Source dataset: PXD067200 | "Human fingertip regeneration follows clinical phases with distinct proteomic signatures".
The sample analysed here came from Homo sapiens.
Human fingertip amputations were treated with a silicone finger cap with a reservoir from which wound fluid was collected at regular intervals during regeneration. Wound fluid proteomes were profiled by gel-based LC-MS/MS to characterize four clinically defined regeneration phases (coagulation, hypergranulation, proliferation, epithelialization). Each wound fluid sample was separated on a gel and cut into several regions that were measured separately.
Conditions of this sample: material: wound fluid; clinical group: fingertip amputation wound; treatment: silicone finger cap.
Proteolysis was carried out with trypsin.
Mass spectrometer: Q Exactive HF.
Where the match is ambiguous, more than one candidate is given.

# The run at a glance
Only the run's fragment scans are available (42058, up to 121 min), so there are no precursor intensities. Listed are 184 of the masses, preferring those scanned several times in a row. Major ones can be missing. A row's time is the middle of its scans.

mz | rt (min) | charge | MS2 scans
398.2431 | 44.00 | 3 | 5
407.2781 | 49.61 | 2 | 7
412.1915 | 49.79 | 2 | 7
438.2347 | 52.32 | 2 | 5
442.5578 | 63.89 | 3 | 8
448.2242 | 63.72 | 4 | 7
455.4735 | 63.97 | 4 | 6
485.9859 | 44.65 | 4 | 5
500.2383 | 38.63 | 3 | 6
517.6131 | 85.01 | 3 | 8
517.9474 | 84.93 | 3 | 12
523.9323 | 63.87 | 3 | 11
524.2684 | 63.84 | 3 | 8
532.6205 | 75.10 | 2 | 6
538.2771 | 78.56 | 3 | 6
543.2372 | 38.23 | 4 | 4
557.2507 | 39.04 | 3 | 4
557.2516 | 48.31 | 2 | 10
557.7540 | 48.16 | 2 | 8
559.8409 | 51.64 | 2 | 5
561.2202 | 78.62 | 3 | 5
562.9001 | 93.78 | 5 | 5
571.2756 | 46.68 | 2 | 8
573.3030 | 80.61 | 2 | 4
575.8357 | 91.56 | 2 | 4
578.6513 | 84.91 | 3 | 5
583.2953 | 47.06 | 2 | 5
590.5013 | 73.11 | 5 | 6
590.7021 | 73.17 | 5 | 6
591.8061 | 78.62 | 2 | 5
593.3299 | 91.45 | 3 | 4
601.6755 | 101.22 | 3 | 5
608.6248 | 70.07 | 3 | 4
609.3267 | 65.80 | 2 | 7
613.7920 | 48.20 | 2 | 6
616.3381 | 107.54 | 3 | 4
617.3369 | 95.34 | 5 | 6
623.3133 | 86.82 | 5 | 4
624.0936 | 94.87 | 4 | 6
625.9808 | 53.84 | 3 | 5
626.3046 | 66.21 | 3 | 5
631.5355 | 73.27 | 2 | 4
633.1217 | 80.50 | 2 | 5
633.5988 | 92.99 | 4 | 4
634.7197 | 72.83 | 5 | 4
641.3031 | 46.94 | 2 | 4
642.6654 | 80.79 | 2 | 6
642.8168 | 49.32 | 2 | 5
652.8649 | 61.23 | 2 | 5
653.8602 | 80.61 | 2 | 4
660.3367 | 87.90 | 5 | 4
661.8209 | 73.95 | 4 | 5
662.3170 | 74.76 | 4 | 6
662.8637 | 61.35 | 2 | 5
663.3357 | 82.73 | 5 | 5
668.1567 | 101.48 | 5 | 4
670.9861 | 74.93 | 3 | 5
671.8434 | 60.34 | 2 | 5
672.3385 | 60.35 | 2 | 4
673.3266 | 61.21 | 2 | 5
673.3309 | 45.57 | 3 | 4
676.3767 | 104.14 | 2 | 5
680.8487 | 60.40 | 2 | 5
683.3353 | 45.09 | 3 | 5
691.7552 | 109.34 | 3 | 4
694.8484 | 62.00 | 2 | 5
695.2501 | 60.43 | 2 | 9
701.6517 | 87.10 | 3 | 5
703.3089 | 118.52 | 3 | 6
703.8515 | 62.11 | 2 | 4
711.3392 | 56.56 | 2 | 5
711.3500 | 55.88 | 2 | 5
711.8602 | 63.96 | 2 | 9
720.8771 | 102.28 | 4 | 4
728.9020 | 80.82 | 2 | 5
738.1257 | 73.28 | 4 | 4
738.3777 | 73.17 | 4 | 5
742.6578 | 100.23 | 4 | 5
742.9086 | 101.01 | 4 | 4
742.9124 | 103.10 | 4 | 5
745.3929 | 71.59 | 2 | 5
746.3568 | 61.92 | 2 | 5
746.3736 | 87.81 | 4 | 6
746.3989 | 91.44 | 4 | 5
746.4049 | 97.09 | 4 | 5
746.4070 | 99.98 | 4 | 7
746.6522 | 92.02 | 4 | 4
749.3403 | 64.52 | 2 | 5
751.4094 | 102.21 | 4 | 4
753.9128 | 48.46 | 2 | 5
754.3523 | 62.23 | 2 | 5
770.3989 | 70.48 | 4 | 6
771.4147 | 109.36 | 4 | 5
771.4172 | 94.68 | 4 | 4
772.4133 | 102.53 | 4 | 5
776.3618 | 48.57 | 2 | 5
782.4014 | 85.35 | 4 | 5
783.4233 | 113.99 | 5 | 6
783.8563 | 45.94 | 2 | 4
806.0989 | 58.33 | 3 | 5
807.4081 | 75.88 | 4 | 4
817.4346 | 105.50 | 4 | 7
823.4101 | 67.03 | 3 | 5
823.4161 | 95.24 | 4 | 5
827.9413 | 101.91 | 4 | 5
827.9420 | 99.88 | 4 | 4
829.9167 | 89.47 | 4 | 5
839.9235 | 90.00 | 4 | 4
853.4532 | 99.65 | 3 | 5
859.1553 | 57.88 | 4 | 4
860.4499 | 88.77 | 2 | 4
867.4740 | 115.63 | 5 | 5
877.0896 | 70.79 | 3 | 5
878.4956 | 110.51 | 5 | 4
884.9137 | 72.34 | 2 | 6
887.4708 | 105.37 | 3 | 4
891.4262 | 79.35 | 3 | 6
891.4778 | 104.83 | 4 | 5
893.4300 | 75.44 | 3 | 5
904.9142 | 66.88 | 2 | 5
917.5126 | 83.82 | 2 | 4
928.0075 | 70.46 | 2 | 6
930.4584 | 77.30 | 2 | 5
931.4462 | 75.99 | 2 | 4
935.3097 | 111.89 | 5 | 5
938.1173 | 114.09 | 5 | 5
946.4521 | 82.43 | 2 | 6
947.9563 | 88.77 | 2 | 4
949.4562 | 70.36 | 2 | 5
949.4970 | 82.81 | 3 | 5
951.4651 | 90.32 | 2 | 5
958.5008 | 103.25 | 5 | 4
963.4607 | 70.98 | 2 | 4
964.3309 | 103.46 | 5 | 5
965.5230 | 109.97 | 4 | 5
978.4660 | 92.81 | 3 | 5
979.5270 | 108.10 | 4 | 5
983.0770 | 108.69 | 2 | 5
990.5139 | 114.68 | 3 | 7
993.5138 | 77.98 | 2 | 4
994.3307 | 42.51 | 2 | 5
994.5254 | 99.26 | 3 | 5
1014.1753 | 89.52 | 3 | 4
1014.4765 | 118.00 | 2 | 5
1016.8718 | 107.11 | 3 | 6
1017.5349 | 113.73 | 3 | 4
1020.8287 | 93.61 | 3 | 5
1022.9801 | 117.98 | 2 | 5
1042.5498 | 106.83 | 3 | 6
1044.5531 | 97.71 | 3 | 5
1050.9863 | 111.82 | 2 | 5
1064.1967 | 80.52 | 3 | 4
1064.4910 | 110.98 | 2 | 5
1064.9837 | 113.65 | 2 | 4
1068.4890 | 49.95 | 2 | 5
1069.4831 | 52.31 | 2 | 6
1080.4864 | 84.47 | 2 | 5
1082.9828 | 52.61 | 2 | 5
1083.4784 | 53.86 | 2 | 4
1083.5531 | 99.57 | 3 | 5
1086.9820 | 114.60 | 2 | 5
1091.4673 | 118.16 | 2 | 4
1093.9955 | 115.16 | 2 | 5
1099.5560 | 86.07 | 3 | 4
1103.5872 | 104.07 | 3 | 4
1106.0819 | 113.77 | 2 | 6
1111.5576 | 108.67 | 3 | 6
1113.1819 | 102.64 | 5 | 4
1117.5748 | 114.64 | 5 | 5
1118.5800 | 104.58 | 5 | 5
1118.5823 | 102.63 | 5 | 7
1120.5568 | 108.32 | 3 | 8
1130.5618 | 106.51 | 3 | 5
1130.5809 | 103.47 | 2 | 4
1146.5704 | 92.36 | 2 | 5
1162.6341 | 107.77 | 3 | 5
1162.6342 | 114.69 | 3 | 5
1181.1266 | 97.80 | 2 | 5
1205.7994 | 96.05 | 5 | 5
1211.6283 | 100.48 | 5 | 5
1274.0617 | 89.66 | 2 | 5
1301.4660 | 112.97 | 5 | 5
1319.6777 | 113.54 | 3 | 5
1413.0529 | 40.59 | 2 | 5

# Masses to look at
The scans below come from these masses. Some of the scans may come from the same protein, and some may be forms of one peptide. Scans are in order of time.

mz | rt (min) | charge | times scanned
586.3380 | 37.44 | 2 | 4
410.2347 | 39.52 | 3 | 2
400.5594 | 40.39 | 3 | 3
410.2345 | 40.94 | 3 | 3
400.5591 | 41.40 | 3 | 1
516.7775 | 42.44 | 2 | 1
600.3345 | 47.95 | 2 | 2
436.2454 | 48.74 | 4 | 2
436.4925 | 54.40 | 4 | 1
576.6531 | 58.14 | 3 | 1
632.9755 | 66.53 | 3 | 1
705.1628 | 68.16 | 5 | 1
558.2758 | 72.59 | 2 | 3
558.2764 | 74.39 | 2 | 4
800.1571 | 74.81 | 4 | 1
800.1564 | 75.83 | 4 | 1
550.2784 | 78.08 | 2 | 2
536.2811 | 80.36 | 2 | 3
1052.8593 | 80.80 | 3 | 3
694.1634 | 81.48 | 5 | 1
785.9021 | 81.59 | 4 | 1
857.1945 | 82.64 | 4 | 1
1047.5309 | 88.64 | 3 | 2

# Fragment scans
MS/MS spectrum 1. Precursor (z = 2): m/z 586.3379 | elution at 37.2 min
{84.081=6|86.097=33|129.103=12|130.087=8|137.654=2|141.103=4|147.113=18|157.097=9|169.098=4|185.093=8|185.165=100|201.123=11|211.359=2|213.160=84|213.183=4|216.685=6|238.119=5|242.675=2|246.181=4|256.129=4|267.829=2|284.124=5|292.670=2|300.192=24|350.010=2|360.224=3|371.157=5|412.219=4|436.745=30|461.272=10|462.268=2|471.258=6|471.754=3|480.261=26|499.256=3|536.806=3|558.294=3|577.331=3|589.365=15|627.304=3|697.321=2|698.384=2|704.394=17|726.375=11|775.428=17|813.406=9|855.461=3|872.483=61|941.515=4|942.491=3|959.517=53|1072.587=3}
Ions assigned: 147.11 = y_1+; 246.18 = y_2+; 360.22 = y_3+; 461.27 = y_4+; 589.37 = y_5+; 704.39 = y_6+; 775.43 = y_7+; 872.48 = y_8+; 436.75 = y_8++; 959.52 = y_9+; 480.26 = y_9++; 1072.59 = y_10+; 536.81 = y_10++; 213.16 = b_2+; 300.19 = b_3+; 129.10 = y_1-H2O+; 130.09 = y_1-NH3+; 855.46 = y_8-NH3+; 941.52 = y_9-H2O+; 942.49 = y_9-NH3+; 471.26 = y_9-H2O++; 471.75 = y_9-NH3++; 185.17 = a_2+; 577.33 = p-H2O++; 141.10 = int. PA-CO; 157.10 = int. SP-CO; 169.10 = int. PA; 185.09 = int. SP; 201.12 = int. LS; 238.12 = int. SPA-H2O; 256.13 = int. SPA; 284.12 = int. PAD; 371.16 = int. SPAD; 412.22 = int. PADK; 84.08 = immonium K-NH3; 86.10 = immonium L/I
Sequence: VLSPADKTNVK 0.99
Protein: Hemoglobin subunit alpha (HBA1, P69905) (or a close relative)

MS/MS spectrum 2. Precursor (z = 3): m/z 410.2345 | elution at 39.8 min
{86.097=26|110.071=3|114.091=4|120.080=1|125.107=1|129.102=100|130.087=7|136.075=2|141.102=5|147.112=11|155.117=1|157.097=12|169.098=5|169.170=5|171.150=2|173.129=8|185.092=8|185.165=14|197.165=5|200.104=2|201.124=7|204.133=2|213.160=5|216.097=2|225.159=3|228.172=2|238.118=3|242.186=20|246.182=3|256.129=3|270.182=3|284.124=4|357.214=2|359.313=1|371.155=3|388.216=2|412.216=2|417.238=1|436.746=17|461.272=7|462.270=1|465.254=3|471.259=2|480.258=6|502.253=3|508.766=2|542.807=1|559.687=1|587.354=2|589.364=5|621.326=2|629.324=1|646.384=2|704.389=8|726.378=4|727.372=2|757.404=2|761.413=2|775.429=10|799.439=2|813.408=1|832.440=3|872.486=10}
Against scan 1, the neutral mass is about 57.02 Da heavier. Shared peaks include that scan's y_2+, y_4+, y_5+, y_6+, y_7+, y_8+, y_8++ and y_9++. Shifted by that mass: scan 1's b_2+ to 270.18, b_3+ to 357.21.
Ions assigned: 147.11 = y_1+; 246.18 = y_2+; 461.27 = y_4+; 589.36 = y_5+; 704.39 = y_6+; 775.43 = y_7+; 388.22 = y_7++; 872.49 = y_8+; 436.75 = y_8++; 480.26 = y_9++; 157.10 = b_1+; 270.18 = b_2+; 357.21 = b_3+; 130.09 = y_1-NH3+; 228.17 = y_2-H2O+; 471.26 = y_9-H2O++; 129.10 = a_1+; 242.19 = a_2+; 141.10 = int. PA-CO; 169.10 = int. PA; 173.13 = int. LS-CO; 185.09 = int. SP; 201.12 = int. LS; 216.10 = int. TN; 238.12 = int. SPA-H2O; 256.13 = int. SPA; 284.12 = int. PAD; 371.16 = int. SPAD; 86.10 = immonium L/I
Sequence: [+57.0215]-VLSPADKTNVK 0.90
Protein: Hemoglobin subunit alpha (HBA1, P69905) (or a close relative)

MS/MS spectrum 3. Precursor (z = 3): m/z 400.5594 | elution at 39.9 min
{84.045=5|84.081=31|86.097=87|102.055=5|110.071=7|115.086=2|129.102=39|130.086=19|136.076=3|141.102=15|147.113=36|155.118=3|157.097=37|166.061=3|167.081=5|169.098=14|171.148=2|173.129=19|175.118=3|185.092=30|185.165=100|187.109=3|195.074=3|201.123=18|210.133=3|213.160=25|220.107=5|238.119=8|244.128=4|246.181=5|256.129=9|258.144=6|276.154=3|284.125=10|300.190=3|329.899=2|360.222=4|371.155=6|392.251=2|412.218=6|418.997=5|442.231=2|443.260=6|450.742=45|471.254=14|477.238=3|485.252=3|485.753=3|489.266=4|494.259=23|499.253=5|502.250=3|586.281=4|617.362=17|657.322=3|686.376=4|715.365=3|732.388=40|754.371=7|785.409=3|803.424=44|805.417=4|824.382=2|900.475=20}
Relative to scan 1, the neutral mass is about 28.00 Da heavier. Shared peaks include scan 1's b_2+, b_3+, y_1+, y_2+ and y_3+. Shifted by that mass: scan 1's y_4+ to 489.27, y_5+ to 617.36, y_6+ to 732.39, y_7+ to 803.42, y_8+ to 900.48.
Ions assigned: 147.11 = y_1+; 246.18 = y_2+; 360.22 = y_3+; 489.27 = y_4+; 617.36 = y_5+; 732.39 = y_6+; 803.42 = y_7+; 900.48 = y_8+; 450.74 = y_8++; 494.26 = y_9++; 213.16 = b_2+; 300.19 = b_3+; 129.10 = y_1-H2O+; 130.09 = y_1-NH3+; 471.25 = y_4-H2O+; 715.37 = y_6-NH3+; 785.41 = y_7-H2O+; 442.23 = y_8-NH3++; 485.25 = y_9-H2O++; 412.22 = b_8-NH3++; 185.17 = a_2+; 141.10 = int. PA-CO; 157.10 = int. SP-CO; 167.08 = int. SP-H2O; 169.10 = int. PA; 173.13 = int. LS-CO; 185.09 = int. SP; 201.12 = int. LS; 238.12 = int. SPA-H2O; 244.13 = int. DK; 256.13 = int. SPA; 258.14 = int. KT[+27.9949]; 284.13 = int. PAD; 371.16 = int. SPAD; 84.08 = immonium K-NH3; 86.10 = immonium L/I; 485.75 = y_9-H2O++ M+1
Sequence: VLSPADKT[+27.9949]NVK 0.90
Protein: Hemoglobin subunit alpha (HBA1, P69905) (or a close relative)

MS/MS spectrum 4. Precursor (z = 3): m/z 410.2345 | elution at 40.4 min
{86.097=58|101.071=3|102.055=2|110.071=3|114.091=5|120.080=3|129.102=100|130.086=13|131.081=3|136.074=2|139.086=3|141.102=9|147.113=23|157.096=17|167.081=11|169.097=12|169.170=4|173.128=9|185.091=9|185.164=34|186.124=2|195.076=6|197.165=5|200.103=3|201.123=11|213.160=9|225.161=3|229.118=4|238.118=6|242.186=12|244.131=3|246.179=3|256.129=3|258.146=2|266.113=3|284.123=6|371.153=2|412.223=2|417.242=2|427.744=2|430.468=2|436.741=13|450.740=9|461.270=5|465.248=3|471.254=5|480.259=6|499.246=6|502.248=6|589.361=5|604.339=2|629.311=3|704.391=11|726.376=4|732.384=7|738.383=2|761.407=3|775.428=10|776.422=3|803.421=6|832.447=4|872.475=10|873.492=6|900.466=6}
The same precursor as scan 2. Shared peaks include scan 2's y_2+, y_4+, y_5+, y_6+, y_7+, y_8+, y_8++ and y_9++.
Ions assigned: 147.11 = y_1+; 246.18 = y_2+; 461.27 = y_4+; 589.36 = y_5+; 704.39 = y_6+; 775.43 = y_7+; 872.48 = y_8+; 436.74 = y_8++; 480.26 = y_9++; 157.10 = b_1+; 130.09 = y_1-NH3+; 427.74 = y_8-H2O++; 471.25 = y_9-H2O++; 129.10 = a_1+; 242.19 = a_2+; 141.10 = int. PA-CO; 167.08 = int. SP-H2O; 169.10 = int. PA; 173.13 = int. LS-CO; 185.09 = int. SP; 201.12 = int. LS; 238.12 = int. SPA-H2O; 256.13 = int. SPA; 284.12 = int. PAD; 371.15 = int. SPAD; 86.10 = immonium L/I
Sequence: [+57.0215]-VLSPADKTNVK 0.75
Protein: Hemoglobin subunit alpha (HBA1, P69905) (or a close relative), if the peptide is right

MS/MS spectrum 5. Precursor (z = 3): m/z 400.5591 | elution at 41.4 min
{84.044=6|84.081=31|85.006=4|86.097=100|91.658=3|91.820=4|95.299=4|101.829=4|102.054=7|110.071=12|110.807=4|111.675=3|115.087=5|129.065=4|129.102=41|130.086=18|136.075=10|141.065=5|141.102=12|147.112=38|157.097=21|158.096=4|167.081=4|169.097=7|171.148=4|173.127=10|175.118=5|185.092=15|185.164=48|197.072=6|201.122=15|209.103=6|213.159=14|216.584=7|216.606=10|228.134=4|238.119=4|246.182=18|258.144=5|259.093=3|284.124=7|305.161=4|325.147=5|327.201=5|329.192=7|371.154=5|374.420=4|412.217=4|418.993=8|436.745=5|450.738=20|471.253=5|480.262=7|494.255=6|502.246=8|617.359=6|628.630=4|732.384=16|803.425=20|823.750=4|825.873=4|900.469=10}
The same precursor as scan 3, but 2 min later. The peaks in common include that scan's y_1+, y_2+, y_5+, y_6+, y_7+, y_8+, y_8++ and y_9++.
Ions assigned: 147.11 = y_1+; 246.18 = y_2+; 617.36 = y_5+; 732.38 = y_6+; 803.43 = y_7+; 900.47 = y_8+; 450.74 = y_8++; 494.26 = y_9++; 213.16 = b_2+; 129.10 = y_1-H2O+; 130.09 = y_1-NH3+; 471.25 = y_4-H2O+; 412.22 = b_8-NH3++; 185.16 = a_2+; 141.10 = int. PA-CO; 157.10 = int. SP-CO; 167.08 = int. SP-H2O; 169.10 = int. PA; 173.13 = int. LS-CO; 185.09 = int. SP; 201.12 = int. LS; 258.14 = int. KT[+27.9949]; 284.12 = int. PAD; 371.15 = int. SPAD; 84.08 = immonium K-NH3; 86.10 = immonium L/I
Sequence: VLSPADKT[+27.9949]NVK 0.85
Protein: Hemoglobin subunit alpha (HBA1, P69905) (or a close relative)

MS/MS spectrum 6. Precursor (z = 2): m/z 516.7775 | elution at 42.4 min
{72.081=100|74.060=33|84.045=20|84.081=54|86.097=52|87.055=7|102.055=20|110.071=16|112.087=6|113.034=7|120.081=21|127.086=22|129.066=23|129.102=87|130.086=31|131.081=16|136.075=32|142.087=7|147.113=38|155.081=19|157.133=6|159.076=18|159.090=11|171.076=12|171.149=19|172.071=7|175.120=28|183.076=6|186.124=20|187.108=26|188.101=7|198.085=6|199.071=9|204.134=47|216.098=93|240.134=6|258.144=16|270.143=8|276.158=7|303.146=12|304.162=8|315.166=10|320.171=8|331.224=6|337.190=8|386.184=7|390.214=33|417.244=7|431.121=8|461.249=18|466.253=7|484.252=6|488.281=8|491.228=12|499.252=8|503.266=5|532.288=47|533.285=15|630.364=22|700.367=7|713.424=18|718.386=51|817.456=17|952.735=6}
Ions assigned: 147.11 = y_1+; 204.13 = y_2+; 390.21 = y_3+; 461.25 = y_4+; 532.29 = y_5+; 718.39 = y_6+; 817.46 = y_7+; 466.25 = y_8++; 216.10 = b_2+; 315.17 = b_3+; 129.10 = y_1-H2O+; 130.09 = y_1-NH3+; 186.12 = y_2-H2O+; 187.11 = y_2-NH3+; 198.09 = b_2-H2O+; 199.07 = b_2-NH3+; 74.06 = a_1+; 188.10 = a_2+; 258.14 = int. K[+58.0055]A; 386.18 = int. AAWG; 72.08 = immonium V; 84.08 = immonium K-NH3; 87.06 = immonium N; 159.09 = immonium W
Sequence: TNVK[+58.0055]AAWGK 0.75
Protein: Hemoglobin subunit alpha (HBA1, P69905) (or a close relative), if the peptide is right

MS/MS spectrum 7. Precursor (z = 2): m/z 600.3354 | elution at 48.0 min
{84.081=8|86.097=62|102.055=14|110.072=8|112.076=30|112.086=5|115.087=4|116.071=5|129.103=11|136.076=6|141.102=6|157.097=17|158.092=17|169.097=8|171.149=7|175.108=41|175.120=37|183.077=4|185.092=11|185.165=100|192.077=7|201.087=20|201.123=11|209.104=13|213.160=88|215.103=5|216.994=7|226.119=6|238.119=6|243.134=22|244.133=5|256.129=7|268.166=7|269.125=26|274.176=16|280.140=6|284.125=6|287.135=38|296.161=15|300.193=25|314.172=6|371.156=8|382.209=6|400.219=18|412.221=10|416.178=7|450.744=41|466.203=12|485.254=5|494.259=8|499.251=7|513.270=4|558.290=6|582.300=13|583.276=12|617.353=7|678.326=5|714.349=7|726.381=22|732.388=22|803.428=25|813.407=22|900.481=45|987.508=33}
Ions assigned: no ion series assigned
Sequence: unknown

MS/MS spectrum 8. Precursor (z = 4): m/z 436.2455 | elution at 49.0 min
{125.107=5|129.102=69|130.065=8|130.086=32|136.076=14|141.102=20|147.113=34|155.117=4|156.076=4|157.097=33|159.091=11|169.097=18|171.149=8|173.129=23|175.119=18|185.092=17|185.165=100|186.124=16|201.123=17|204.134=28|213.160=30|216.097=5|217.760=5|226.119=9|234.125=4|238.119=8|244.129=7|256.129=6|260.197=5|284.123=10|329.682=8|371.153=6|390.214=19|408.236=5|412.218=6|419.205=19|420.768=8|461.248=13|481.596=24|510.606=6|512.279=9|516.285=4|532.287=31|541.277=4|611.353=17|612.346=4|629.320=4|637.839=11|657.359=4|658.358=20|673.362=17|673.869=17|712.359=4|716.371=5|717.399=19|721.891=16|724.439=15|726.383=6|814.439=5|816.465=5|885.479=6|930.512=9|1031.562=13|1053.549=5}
Against scan 1, this peptide measures about 570.29 Da heavier. Shared peaks include scan 1's b_2+ and y_1+. Shifted by that mass, divided by the ion's charge: scan 1's y_2+ to 816.47 (y_7+ here), y_3+ to 930.51 (y_8+ here), y_4+ to 1031.56 (y_9+ here), y_8++ to 721.89 (y_13++ here).
Ions assigned: 147.11 = y_1+; 204.13 = y_2+; 390.21 = y_3+; 461.25 = y_4+; 532.29 = y_5+; 717.40 = y_6+; 816.47 = y_7+; 930.51 = y_8+; 1031.56 = y_9+; 516.29 = y_9++; 637.84 = y_11++; 673.36 = y_12++; 721.89 = y_13++; 481.60 = y_13+++; 510.61 = y_14+++; 213.16 = b_2+; 129.10 = y_1-H2O+; 130.09 = y_1-NH3+; 186.12 = y_2-H2O+; 185.17 = a_2+; 141.10 = int. PA-CO; 157.10 = int. SP-CO; 169.10 = int. PA; 173.13 = int. LS-CO; 185.09 = int. SP; 201.12 = int. LS; 216.10 = int. TN; 238.12 = int. SPA-H2O; 244.13 = int. DK; 256.13 = int. SPA; 284.12 = int. PAD; 371.15 = int. SPAD; 412.22 = int. PADK; 159.09 = immonium W; 673.87 = y_12++ M+1
Sequence: VLSPADKTNVK[+57.0215]AAWGK 0.90
Protein: Hemoglobin subunit alpha (HBA1, P69905) (or a close relative)

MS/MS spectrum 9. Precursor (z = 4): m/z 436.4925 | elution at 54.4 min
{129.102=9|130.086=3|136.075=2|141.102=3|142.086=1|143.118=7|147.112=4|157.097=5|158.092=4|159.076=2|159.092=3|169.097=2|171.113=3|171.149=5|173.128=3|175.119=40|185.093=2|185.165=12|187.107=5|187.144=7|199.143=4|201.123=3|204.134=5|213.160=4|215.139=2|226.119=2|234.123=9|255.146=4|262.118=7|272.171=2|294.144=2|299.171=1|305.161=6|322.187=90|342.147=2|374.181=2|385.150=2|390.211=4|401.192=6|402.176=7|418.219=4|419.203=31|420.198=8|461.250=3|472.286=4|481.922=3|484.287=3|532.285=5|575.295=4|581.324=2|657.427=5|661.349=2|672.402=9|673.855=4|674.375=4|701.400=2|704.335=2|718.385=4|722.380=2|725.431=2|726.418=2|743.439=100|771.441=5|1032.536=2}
Ions assigned: 147.11 = y_1+; 204.13 = y_2+; 390.21 = y_3+; 461.25 = y_4+; 532.29 = y_5+; 718.39 = y_6+; 1032.54 = y_9+; 673.86 = y_12++; 722.38 = y_13++; 481.92 = y_13+++; 213.16 = b_2+; 129.10 = y_1-H2O+; 130.09 = y_1-NH3+; 187.11 = y_2-NH3+; 185.17 = a_2+; 159.09 = immonium W
Sequence: VLSPADKTNVK[+58.0055]AAWGK 0.40
Protein: Hemoglobin subunit alpha (HBA1, P69905) (or a close relative), if the peptide is right

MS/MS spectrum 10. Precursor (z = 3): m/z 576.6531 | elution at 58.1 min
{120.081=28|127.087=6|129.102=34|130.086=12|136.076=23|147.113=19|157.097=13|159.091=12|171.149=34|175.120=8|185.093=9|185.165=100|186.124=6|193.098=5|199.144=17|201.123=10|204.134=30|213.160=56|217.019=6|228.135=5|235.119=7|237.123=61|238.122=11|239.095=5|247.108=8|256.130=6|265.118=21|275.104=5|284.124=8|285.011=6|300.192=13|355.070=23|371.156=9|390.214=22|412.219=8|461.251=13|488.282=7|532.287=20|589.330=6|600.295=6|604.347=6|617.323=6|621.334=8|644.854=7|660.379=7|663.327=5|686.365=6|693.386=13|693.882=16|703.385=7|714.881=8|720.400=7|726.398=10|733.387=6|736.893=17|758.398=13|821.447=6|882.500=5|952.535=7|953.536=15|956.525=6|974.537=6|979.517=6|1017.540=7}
Ions assigned: 147.11 = y_1+; 204.13 = y_2+; 390.21 = y_3+; 461.25 = y_4+; 532.29 = y_5+; 703.39 = y_6+; 1017.54 = y_9+; 714.88 = y_13++; 758.40 = y_14++; 213.16 = b_2+; 300.19 = b_3+; 129.10 = y_1-H2O+; 130.09 = y_1-NH3+; 186.12 = y_2-H2O+; 686.37 = y_6-NH3+; 693.39 = b_7-H2O+; 185.17 = a_2+; 256.13 = int. SPA; 284.12 = int. PAD; 371.16 = int. SPAD; 412.22 = int. PADK; 159.09 = immonium W
Sequence: VLSPADKTNVK[+43.0058]AAWGK 0.45 or VLSPADK[+43.0058]TNVKAAWGK 0.35
The fragments leave the site open.
Protein: Hemoglobin subunit alpha (HBA1, P69905) (or a close relative), if the peptide is right

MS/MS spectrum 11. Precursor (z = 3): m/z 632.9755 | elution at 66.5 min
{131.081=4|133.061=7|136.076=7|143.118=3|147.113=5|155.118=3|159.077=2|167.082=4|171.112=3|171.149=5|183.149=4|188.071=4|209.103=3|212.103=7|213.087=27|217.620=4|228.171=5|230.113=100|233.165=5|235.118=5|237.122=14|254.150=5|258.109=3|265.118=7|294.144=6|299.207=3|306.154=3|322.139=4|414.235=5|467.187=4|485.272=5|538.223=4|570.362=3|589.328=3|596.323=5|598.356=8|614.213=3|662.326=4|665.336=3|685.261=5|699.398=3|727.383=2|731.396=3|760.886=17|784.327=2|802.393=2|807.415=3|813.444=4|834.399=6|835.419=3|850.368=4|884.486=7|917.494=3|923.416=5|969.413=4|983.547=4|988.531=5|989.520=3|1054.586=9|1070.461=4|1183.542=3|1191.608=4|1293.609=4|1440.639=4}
Ions assigned: 133.06 = y_1+; 230.11 = y_2+; 228.17 = b_2+; 299.21 = b_3+; 414.24 = b_4+; 485.27 = b_5+; 598.36 = b_6+; 699.40 = b_7+; 813.44 = b_8+; 884.49 = b_9+; 983.55 = b_10+; 1054.59 = b_11+; 596.32 = b_12++; 760.89 = b_15++; 834.40 = b_16++; 212.10 = y_2-H2O+; 213.09 = y_2-NH3+; 850.37 = y_8-CH4SO+; 570.36 = a_6+; 143.12 = int. VA-CO; 171.11 = int. VA; 209.10 = int. AH; 258.11 = int. ADA; 467.19 = int. HVDD
Sequence: KVADALTNAVAHVDDM[+15.9949]PN 0.99
Protein: Hemoglobin subunit alpha (HBA1, P69905) (or a close relative)

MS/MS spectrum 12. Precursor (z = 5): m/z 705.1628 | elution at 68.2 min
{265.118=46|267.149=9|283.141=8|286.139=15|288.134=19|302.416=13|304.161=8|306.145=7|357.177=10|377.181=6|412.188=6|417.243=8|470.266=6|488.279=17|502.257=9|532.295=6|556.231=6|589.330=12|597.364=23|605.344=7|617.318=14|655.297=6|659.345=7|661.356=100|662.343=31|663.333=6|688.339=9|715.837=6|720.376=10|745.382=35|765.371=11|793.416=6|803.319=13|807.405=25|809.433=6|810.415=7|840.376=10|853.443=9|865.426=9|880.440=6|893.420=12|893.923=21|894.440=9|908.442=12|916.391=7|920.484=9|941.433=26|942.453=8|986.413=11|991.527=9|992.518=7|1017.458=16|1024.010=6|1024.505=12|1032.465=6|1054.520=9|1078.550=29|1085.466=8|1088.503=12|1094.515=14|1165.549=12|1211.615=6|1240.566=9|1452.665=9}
Ions assigned: 605.34 = y_5+; 720.38 = y_6+; 807.41 = y_7+; 920.48 = y_8+; 991.53 = y_9+; 1078.55 = y_10+; 745.38 = y_14++; 793.42 = b_8+
Sequence: GHGKKVADALTNAVAHVDDMP[+15.9949]NALSALSDLHAHK picked at isotope +2 0.30 or GHGKKVADALTNAVAHVDDM[+15.9949]PNALSALSDLHAHK picked at isotope +2 0.25
The fragments leave the site open.
Protein: Hemoglobin subunit alpha (HBA1, P69905) (or a close relative), if the peptide is right

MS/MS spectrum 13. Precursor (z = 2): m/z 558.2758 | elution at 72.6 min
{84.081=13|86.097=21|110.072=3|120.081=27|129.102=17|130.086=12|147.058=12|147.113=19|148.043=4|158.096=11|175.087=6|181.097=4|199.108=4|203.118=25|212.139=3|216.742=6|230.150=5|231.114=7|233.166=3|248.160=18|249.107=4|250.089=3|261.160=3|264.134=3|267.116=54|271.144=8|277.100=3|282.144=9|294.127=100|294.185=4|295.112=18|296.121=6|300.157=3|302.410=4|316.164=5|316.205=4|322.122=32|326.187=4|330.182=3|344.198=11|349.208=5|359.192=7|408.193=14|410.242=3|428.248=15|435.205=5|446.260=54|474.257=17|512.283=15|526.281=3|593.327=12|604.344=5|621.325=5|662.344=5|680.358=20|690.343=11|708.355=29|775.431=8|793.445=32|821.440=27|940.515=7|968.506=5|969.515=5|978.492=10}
Ions assigned: 147.11 = y_1+; 248.16 = y_2+; 349.21 = y_3+; 446.26 = y_4+; 593.33 = y_5+; 708.36 = y_6+; 821.44 = y_7+; 968.51 = y_8+; 295.11 = b_2+; 408.19 = b_3+; 129.10 = y_1-H2O+; 130.09 = y_1-NH3+; 230.15 = y_2-H2O+; 428.25 = y_4-H2O+; 690.34 = y_6-H2O+; 231.11 = b_2-CH4SO+; 277.10 = b_2-H2O+; 344.20 = b_3-CH4SO+; 267.12 = a_2+; 181.10 = int. PT-H2O; 199.11 = int. PT; 233.17 = int. FL-CO; 261.16 = int. FL; 282.14 = int. PTT-H2O; 300.16 = int. PTT; 84.08 = immonium K-NH3; 86.10 = immonium L/I; 120.08 = immonium F; 969.52 = y_8+ M+1
Sequence: M[+15.9949]FLS[+27.9949]FPTTK 0.90
Protein: Hemoglobin subunit alpha (HBA1, P69905) (or a close relative)

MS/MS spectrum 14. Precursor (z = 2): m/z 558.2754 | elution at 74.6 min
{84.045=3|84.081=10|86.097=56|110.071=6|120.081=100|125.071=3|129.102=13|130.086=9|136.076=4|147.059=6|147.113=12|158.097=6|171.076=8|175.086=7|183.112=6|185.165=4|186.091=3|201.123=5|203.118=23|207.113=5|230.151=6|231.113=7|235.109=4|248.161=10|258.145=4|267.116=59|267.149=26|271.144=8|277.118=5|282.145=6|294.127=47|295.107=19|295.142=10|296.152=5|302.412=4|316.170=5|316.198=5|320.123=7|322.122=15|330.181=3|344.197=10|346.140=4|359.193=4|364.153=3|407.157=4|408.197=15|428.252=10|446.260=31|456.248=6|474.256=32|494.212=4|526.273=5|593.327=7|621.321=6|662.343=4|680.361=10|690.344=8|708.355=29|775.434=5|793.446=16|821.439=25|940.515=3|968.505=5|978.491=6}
Ions assigned: 147.11 = y_1+; 248.16 = y_2+; 474.26 = y_4+; 621.32 = y_5+; 708.36 = y_6+; 821.44 = y_7+; 968.51 = y_8+; 295.11 = b_2+; 408.20 = b_3+; 129.10 = y_1-H2O+; 130.09 = y_1-NH3+; 230.15 = y_2-H2O+; 359.19 = y_3-H2O+; 456.25 = y_4-H2O+; 690.34 = y_6-H2O+; 231.11 = b_2-CH4SO+; 344.20 = b_3-CH4SO+; 267.12 = a_2+; 526.27 = p-CH4SO++; 183.11 = int. LS-H2O; 201.12 = int. LS; 207.11 = int. SF-CO; 235.11 = int. SF; 84.08 = immonium K-NH3; 86.10 = immonium L/I; 120.08 = immonium F
Sequence: M[+15.9949]FLSFPT[+27.9949]TK 0.50 or M[+15.9949]FLS[+27.9949]FPTTK 0.35
The fragments leave the site open.
Protein: Hemoglobin subunit alpha (HBA1, P69905) (or a close relative)

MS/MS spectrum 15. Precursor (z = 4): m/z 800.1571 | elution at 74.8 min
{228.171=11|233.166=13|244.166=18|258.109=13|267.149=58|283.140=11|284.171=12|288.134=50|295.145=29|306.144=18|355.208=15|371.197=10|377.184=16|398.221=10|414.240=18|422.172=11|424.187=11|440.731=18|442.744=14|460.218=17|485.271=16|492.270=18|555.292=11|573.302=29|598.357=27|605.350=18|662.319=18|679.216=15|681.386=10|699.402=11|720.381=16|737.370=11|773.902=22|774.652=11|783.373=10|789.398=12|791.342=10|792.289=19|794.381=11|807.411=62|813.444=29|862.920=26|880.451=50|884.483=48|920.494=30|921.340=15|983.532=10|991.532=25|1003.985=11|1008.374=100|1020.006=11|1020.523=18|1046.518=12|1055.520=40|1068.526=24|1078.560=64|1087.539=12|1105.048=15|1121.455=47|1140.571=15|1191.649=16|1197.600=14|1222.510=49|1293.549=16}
Ions assigned: 284.17 = y_2+; 355.21 = y_3+; 492.27 = y_4+; 605.35 = y_5+; 720.38 = y_6+; 807.41 = y_7+; 920.49 = y_8+; 991.53 = y_9+; 1078.56 = y_10+; 1191.65 = y_11+; 228.17 = b_2+; 414.24 = b_4+; 485.27 = b_5+; 598.36 = b_6+; 699.40 = b_7+; 813.44 = b_8+; 884.48 = b_9+; 442.74 = b_9++; 789.40 = b_15++; 862.92 = b_16++; 1003.99 = b_19++; 267.15 = y_2-NH3+; 681.39 = b_7-H2O+; 398.22 = b_8-H2O++; 258.11 = int. ADA; 283.14 = int. PNA
Sequence: KVADALTNAVAH[+57.0215]VDDM[+15.9949]PNALSALSDLHAHK 0.50 or KVADALTNAVAHVD[+57.0215]DM[+15.9949]PNALSALSDLHAHK 0.10 or KVADALTNAVAHVDD[+57.0215]M[+15.9949]PNALSALSDLHAHK 0.10
The fragments leave the site open.
Protein: Hemoglobin subunit alpha (HBA1, P69905) (or a close relative), if the peptide is right

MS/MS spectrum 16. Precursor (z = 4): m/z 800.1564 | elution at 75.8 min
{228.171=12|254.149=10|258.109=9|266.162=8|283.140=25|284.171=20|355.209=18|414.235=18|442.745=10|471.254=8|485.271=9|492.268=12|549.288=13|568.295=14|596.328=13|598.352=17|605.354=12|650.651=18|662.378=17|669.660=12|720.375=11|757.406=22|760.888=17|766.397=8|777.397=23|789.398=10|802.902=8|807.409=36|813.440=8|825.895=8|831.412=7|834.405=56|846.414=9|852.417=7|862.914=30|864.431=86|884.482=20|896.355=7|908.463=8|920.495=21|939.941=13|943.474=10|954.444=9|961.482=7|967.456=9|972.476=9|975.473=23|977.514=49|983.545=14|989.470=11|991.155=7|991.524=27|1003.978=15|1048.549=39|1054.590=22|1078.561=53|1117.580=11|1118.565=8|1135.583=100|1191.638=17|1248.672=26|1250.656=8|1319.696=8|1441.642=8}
Compared with scan 11, the neutral mass is about 1300.69 Da heavier. Recurring here: that scan's b_6+, b_8+, b_9+, b_10+, b_11+, b_12++, b_15++ and b_16++.
Ions assigned: 284.17 = y_2+; 355.21 = y_3+; 549.29 = y_4+; 662.38 = y_5+; 777.40 = y_6+; 864.43 = y_7+; 977.51 = y_8+; 1048.55 = y_9+; 1135.58 = y_10+; 568.30 = y_10++; 1248.67 = y_11+; 1319.70 = y_12+; 954.44 = y_17++; 1003.98 = y_18++; 669.66 = y_18+++; 228.17 = b_2+; 414.24 = b_4+; 485.27 = b_5+; 598.35 = b_6+; 813.44 = b_8+; 884.48 = b_9+; 442.75 = b_9++; 983.55 = b_10+; 1054.59 = b_11+; 1191.64 = b_12+; 596.33 = b_12++; 760.89 = b_15++; 834.41 = b_16++; 939.94 = b_18++; 975.47 = b_19++; 650.65 = b_19+++; 266.16 = y_2-H2O+; 846.41 = y_7-H2O+; 1117.58 = y_10-H2O+; 1118.57 = y_10-NH3+; 825.90 = b_16-NH3++; 258.11 = int. ADA; 283.14 = int. PNA
Sequence: KVADALTNAVAHVDDM[+15.9949]PNALSALSDLH[+57.0215]AHK 0.55 or KVADALTNAVAHVDDM[+15.9949]PNALSALSD[+57.0215]LHAHK 0.15
The fragments leave the site open.
Protein: Hemoglobin subunit alpha (HBA1, P69905) (or a close relative), if the peptide is right

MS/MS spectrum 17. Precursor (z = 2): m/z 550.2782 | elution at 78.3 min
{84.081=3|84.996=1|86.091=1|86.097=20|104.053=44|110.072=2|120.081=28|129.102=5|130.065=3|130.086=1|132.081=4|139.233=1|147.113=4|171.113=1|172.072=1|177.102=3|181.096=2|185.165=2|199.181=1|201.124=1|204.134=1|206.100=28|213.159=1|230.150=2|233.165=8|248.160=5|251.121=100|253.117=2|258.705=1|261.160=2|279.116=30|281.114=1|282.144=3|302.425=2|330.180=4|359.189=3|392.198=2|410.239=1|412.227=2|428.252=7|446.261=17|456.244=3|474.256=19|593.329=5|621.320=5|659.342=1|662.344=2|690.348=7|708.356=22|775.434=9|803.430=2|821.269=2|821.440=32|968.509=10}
Ions assigned: 147.11 = y_1+; 248.16 = y_2+; 474.26 = y_4+; 621.32 = y_5+; 708.36 = y_6+; 821.44 = y_7+; 968.51 = y_8+; 279.12 = b_2+; 392.20 = b_3+; 129.10 = y_1-H2O+; 130.09 = y_1-NH3+; 230.15 = y_2-H2O+; 359.19 = y_3-H2O+; 456.24 = y_4-H2O+; 690.35 = y_6-H2O+; 803.43 = y_7-H2O+; 251.12 = a_2+; 201.12 = int. LS; 233.17 = int. FL-CO; 261.16 = int. FL; 84.08 = immonium K-NH3; 86.10 = immonium L/I; 104.05 = immonium M; 120.08 = immonium F
Sequence: MFLSFPT[+27.9949]TK 0.45 or MFLS[+27.9949]FPTTK 0.45
The fragments leave the site open.
Protein: Hemoglobin subunit alpha (HBA1, P69905) (or a close relative)

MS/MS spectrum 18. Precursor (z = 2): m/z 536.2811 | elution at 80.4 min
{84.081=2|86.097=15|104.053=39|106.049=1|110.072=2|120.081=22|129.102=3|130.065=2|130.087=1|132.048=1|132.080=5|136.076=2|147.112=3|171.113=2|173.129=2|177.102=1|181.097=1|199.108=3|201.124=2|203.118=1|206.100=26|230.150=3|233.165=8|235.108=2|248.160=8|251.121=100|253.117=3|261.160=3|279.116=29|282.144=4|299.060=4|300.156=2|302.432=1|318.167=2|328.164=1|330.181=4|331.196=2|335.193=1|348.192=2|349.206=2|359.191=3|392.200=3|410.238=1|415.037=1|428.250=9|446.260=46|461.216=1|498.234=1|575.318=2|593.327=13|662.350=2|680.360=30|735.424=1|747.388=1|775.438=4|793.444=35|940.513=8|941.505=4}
Against scan 13, the neutral mass is about 43.99 Da lighter. The peaks in common include that scan's y_1+, y_2+, y_3+, y_4+ and y_5+.
Ions assigned: 147.11 = y_1+; 248.16 = y_2+; 349.21 = y_3+; 446.26 = y_4+; 593.33 = y_5+; 680.36 = y_6+; 793.44 = y_7+; 940.51 = y_8+; 279.12 = b_2+; 392.20 = b_3+; 129.10 = y_1-H2O+; 130.09 = y_1-NH3+; 230.15 = y_2-H2O+; 331.20 = y_3-H2O+; 428.25 = y_4-H2O+; 575.32 = y_5-H2O+; 662.35 = y_6-H2O+; 775.44 = y_7-H2O+; 251.12 = a_2+; 171.11 = int. PT-CO; 173.13 = int. LS-CO; 181.10 = int. PT-H2O; 199.11 = int. PT; 201.12 = int. LS; 233.17 = int. FL-CO; 235.11 = int. SF; 261.16 = int. FL; 282.14 = int. PTT-H2O; 300.16 = int. PTT; 330.18 = int. FLS-H2O; 348.19 = int. FLS; 84.08 = immonium K-NH3; 86.10 = immonium L/I; 104.05 = immonium M; 120.08 = immonium F
Sequence: MFLSFPTTK 0.99
Protein: Hemoglobin subunit alpha (HBA1, P69905) (or a close relative)

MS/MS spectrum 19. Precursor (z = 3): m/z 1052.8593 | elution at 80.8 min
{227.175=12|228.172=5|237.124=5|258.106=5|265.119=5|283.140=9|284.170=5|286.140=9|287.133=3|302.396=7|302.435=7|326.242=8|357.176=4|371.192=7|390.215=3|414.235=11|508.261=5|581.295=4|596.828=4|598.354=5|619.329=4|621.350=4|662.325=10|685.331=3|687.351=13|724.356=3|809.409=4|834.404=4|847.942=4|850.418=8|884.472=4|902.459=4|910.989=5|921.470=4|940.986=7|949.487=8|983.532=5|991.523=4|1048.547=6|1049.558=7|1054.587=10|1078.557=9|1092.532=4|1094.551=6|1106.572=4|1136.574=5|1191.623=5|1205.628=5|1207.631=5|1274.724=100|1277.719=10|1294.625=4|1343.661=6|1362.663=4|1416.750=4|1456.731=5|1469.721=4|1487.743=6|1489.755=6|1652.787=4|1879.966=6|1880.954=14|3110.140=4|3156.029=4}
Ions assigned: 284.17 = y_2+; 508.26 = y_4+; 621.35 = y_5+; 1094.55 = y_10+; 1207.63 = y_11+; 1489.76 = y_14+; 228.17 = b_2+; 414.24 = b_4+; 598.35 = b_6+; 884.47 = b_9+; 1054.59 = b_11+; 834.40 = b_16++
Sequence: KVADALTNAVAHVDDM[+15.9949]PNALSALSDLH[+15.9949]AHK 0.35
Protein: Hemoglobin subunit alpha (HBA1, P69905) (or a close relative), if the peptide is right

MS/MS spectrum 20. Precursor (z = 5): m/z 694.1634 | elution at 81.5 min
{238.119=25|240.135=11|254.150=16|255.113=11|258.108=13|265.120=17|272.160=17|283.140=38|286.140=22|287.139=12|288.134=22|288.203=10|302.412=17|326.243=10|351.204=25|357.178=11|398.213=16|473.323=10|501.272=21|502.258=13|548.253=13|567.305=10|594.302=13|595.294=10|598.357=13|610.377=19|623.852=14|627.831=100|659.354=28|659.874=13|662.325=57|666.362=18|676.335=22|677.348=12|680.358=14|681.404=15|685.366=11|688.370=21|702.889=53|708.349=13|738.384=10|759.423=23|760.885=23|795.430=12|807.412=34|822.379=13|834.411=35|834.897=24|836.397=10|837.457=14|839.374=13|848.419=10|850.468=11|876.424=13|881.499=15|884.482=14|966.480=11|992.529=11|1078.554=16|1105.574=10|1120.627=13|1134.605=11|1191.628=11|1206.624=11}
Ions assigned: 288.20 = y_2+; 473.32 = y_3+; 610.38 = y_4+; 681.40 = y_5+; 567.31 = y_9++; 623.85 = y_10++; 702.89 = y_12++; 759.42 = y_13++; 598.36 = b_6+; 884.48 = b_9+; 1191.63 = b_12+; 760.89 = b_15++; 834.41 = b_16++; 795.43 = b_8-H2O+; 966.48 = b_19-H2O++; 254.15 = int. ALS-H2O; 258.11 = int. ADA; 272.16 = int. ALS; 283.14 = int. PNA; 286.14 = int. VAD; 357.18 = int. VADA
Sequence: KVADALTNAVAHVDDM[+15.9949]PNALSALSDLHAHK[+57.0215]LR 0.30 or KVADALTNAVAHVDDM[+15.9949]PNALSALSDLHAH[+57.0215]KLR 0.05
The fragments leave the site open.
Protein: Hemoglobin subunit alpha (HBA1, P69905) (or a close relative), if the peptide is right

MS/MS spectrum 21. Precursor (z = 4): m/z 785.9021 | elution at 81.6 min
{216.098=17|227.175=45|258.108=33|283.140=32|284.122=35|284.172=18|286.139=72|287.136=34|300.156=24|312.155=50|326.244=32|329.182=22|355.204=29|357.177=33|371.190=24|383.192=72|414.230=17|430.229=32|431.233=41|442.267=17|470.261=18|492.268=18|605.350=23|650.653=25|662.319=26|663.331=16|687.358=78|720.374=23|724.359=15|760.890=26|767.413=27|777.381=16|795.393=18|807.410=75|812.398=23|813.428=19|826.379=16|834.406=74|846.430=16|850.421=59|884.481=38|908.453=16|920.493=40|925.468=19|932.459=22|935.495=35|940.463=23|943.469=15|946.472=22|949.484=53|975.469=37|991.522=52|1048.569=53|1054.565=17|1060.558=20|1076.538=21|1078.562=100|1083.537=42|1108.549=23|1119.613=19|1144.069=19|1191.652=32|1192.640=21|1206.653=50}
Relative to scan 11, this peptide measures about 1243.67 Da heavier. Recurring here: scan 11's b_4+, b_9+, b_15++ and b_16++.
Ions assigned: 284.17 = y_2+; 355.20 = y_3+; 492.27 = y_4+; 605.35 = y_5+; 720.37 = y_6+; 807.41 = y_7+; 920.49 = y_8+; 991.52 = y_9+; 1078.56 = y_10+; 414.23 = b_4+; 884.48 = b_9+; 1191.65 = b_12+; 760.89 = b_15++; 834.41 = b_16++; 975.47 = b_19++; 650.65 = b_19+++; 1060.56 = y_10-H2O+; 258.11 = int. ADA; 283.14 = int. PNA; 286.14 = int. VAD; 287.14 = int. TNA; 300.16 = int. DAL; 329.18 = int. LTN; 357.18 = int. VADA; 371.19 = int. ADAL
Sequence: KVADALTNAVAHVDDM[+15.9949]PNALSALSDLHAHK 0.99
Protein: Hemoglobin subunit alpha (HBA1, P69905) (or a close relative)

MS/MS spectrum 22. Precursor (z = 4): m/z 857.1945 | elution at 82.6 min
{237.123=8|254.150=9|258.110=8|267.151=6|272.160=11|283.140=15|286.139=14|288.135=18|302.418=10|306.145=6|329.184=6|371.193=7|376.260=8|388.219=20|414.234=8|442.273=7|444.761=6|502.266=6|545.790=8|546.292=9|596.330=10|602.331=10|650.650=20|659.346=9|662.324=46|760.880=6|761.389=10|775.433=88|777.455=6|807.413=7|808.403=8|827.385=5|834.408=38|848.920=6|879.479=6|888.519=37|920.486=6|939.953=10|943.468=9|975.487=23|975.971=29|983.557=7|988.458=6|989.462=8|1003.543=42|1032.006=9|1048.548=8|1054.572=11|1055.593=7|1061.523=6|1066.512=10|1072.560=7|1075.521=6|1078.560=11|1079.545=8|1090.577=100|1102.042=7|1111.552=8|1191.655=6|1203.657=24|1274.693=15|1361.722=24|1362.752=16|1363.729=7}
Ions assigned: 777.46 = y_6+; 1363.73 = y_12+; 943.47 = y_26+++; 414.23 = b_4+; 983.56 = b_10+; 1054.57 = b_11+; 1191.66 = b_12+; 596.33 = b_12++; 760.88 = b_15++; 834.41 = b_16++; 939.95 = b_18++; 975.49 = b_19++; 650.65 = b_19+++; 1032.01 = b_20++; 1075.52 = b_21++; 1066.51 = b_21-H2O++; 1102.04 = b_22-H2O++; 254.15 = int. ALS-H2O; 258.11 = int. ADA; 272.16 = int. ALS; 283.14 = int. PNA; 286.14 = int. VAD; 329.18 = int. LTN; 371.19 = int. ADAL
Sequence: KVADALTNAVAHVDDM[+15.9949]PNALSALSDLH[+15.9949]AHKLR 0.20 or KVADALTNAVAHVDDM[+15.9949]PNALSALSDLHAH[+15.9949]KLR 0.20
The fragments leave the site open.
Protein: Hemoglobin subunit alpha (HBA1, P69905) (or a close relative), if the peptide is right

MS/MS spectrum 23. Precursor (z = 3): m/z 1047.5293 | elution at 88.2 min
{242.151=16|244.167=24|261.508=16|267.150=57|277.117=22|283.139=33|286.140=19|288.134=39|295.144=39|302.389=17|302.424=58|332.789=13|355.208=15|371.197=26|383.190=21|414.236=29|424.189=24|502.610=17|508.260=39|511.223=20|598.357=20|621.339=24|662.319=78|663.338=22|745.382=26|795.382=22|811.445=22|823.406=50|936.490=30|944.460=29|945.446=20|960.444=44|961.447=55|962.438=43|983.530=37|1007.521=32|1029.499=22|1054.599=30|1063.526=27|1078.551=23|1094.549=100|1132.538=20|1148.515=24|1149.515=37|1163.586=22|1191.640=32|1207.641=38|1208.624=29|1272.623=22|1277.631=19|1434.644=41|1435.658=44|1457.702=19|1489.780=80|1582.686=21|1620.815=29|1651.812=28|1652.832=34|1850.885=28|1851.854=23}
The same neutral mass as scan 21, at another charge, but 7 min later. A modification may sit on another residue here, which would move the fragments between the two sites. Shared peaks include that scan's b_4+, b_12+ and y_3+.
Ions assigned: 355.21 = y_3+; 508.26 = y_4+; 621.34 = y_5+; 823.41 = y_7+; 936.49 = y_8+; 1007.52 = y_9+; 1094.55 = y_10+; 1207.64 = y_11+; 1489.78 = y_14+; 745.38 = y_14++; 1620.82 = y_15+; 1850.89 = y_17+; 414.24 = b_4+; 598.36 = b_6+; 1054.60 = b_11+; 1191.64 = b_12+; 1651.81 = b_16+; 267.15 = y_2-NH3+; 242.15 = int. AVA; 283.14 = int. PNA; 286.14 = int. VAD
Sequence: KVADALTNAVAHVDDMPNALSALSDLH[+15.9949]AHK 0.55 or KVADALTNAVAHVDDMPNALSALSDLHAH[+15.9949]K 0.15
The fragments leave the site open.
Protein: Hemoglobin subunit alpha (HBA1, P69905) (or a close relative), if the peptide is right

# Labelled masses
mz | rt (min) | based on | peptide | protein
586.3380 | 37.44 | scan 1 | VLSPADKTNVK | HBA1 (or a close relative)
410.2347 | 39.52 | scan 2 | [+57.0215]-VLSPADKTNVK | HBA1 (or a close relative)
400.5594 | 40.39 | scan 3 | VLSPADKT[+27.9949]NVK | HBA1 (or a close relative)
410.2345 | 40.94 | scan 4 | [+57.0215]-VLSPADKTNVK (uncertain) | HBA1 (or a close relative), if the peptide is right
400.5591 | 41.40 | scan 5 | VLSPADKT[+27.9949]NVK | HBA1 (or a close relative)
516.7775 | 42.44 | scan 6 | TNVK[+58.0055]AAWGK (uncertain) | HBA1 (or a close relative), if the peptide is right
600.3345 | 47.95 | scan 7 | no label | -
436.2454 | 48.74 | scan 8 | VLSPADKTNVK[+57.0215]AAWGK | HBA1 (or a close relative)
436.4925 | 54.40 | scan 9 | VLSPADKTNVK[+58.0055]AAWGK (only a guess) | HBA1 (or a close relative), if the peptide is right
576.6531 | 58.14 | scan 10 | VLSPADKTNVK[+43.0058]AAWGK (only a guess) | HBA1 (or a close relative), if the peptide is right
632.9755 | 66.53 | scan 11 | KVADALTNAVAHVDDM[+15.9949]PN | HBA1 (or a close relative)
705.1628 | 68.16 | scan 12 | GHGKKVADALTNAVAHVDDMP[+15.9949]NALSALSDLHAHK picked at isotope +2 (only a guess) | HBA1 (or a close relative), if the peptide is right
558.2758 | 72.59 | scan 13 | M[+15.9949]FLS[+27.9949]FPTTK | HBA1 (or a close relative)
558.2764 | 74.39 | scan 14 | M[+15.9949]FLSFPT[+27.9949]TK (site uncertain) | HBA1 (or a close relative)
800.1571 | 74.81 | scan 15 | KVADALTNAVAH[+57.0215]VDDM[+15.9949]PNALSALSDLHAHK (only a guess) | HBA1 (or a close relative), if the peptide is right
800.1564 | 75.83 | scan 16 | KVADALTNAVAHVDDM[+15.9949]PNALSALSDLH[+57.0215]AHK (uncertain) | HBA1 (or a close relative), if the peptide is right
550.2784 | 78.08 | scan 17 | MFLSFPT[+27.9949]TK (site uncertain) | HBA1 (or a close relative)
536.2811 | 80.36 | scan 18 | MFLSFPTTK | HBA1 (or a close relative)
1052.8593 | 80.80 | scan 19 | KVADALTNAVAHVDDM[+15.9949]PNALSALSDLH[+15.9949]AHK (only a guess) | HBA1 (or a close relative), if the peptide is right
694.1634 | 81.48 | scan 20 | KVADALTNAVAHVDDM[+15.9949]PNALSALSDLHAHK[+57.0215]LR (only a guess) | HBA1 (or a close relative), if the peptide is right
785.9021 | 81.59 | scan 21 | KVADALTNAVAHVDDM[+15.9949]PNALSALSDLHAHK | HBA1 (or a close relative)
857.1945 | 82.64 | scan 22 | KVADALTNAVAHVDDM[+15.9949]PNALSALSDLH[+15.9949]AHKLR (only a guess) | HBA1 (or a close relative), if the peptide is right
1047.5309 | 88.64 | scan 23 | KVADALTNAVAHVDDMPNALSALSDLH[+15.9949]AHK (uncertain) | HBA1 (or a close relative), if the peptide is right

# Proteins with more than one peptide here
- Scans 1, 2, 3, 5, 8, 11, 13, 14, 17, 18 and 21: 5 peptides of Hemoglobin subunit alpha (HBA1, P69905). These scans cover residues 2-17, 33-41 and 62-91 of its 142 residues. Scans 4, 6, 9, 10, 12, 15, 16, 19, 20, 22 and 23 may belong here too.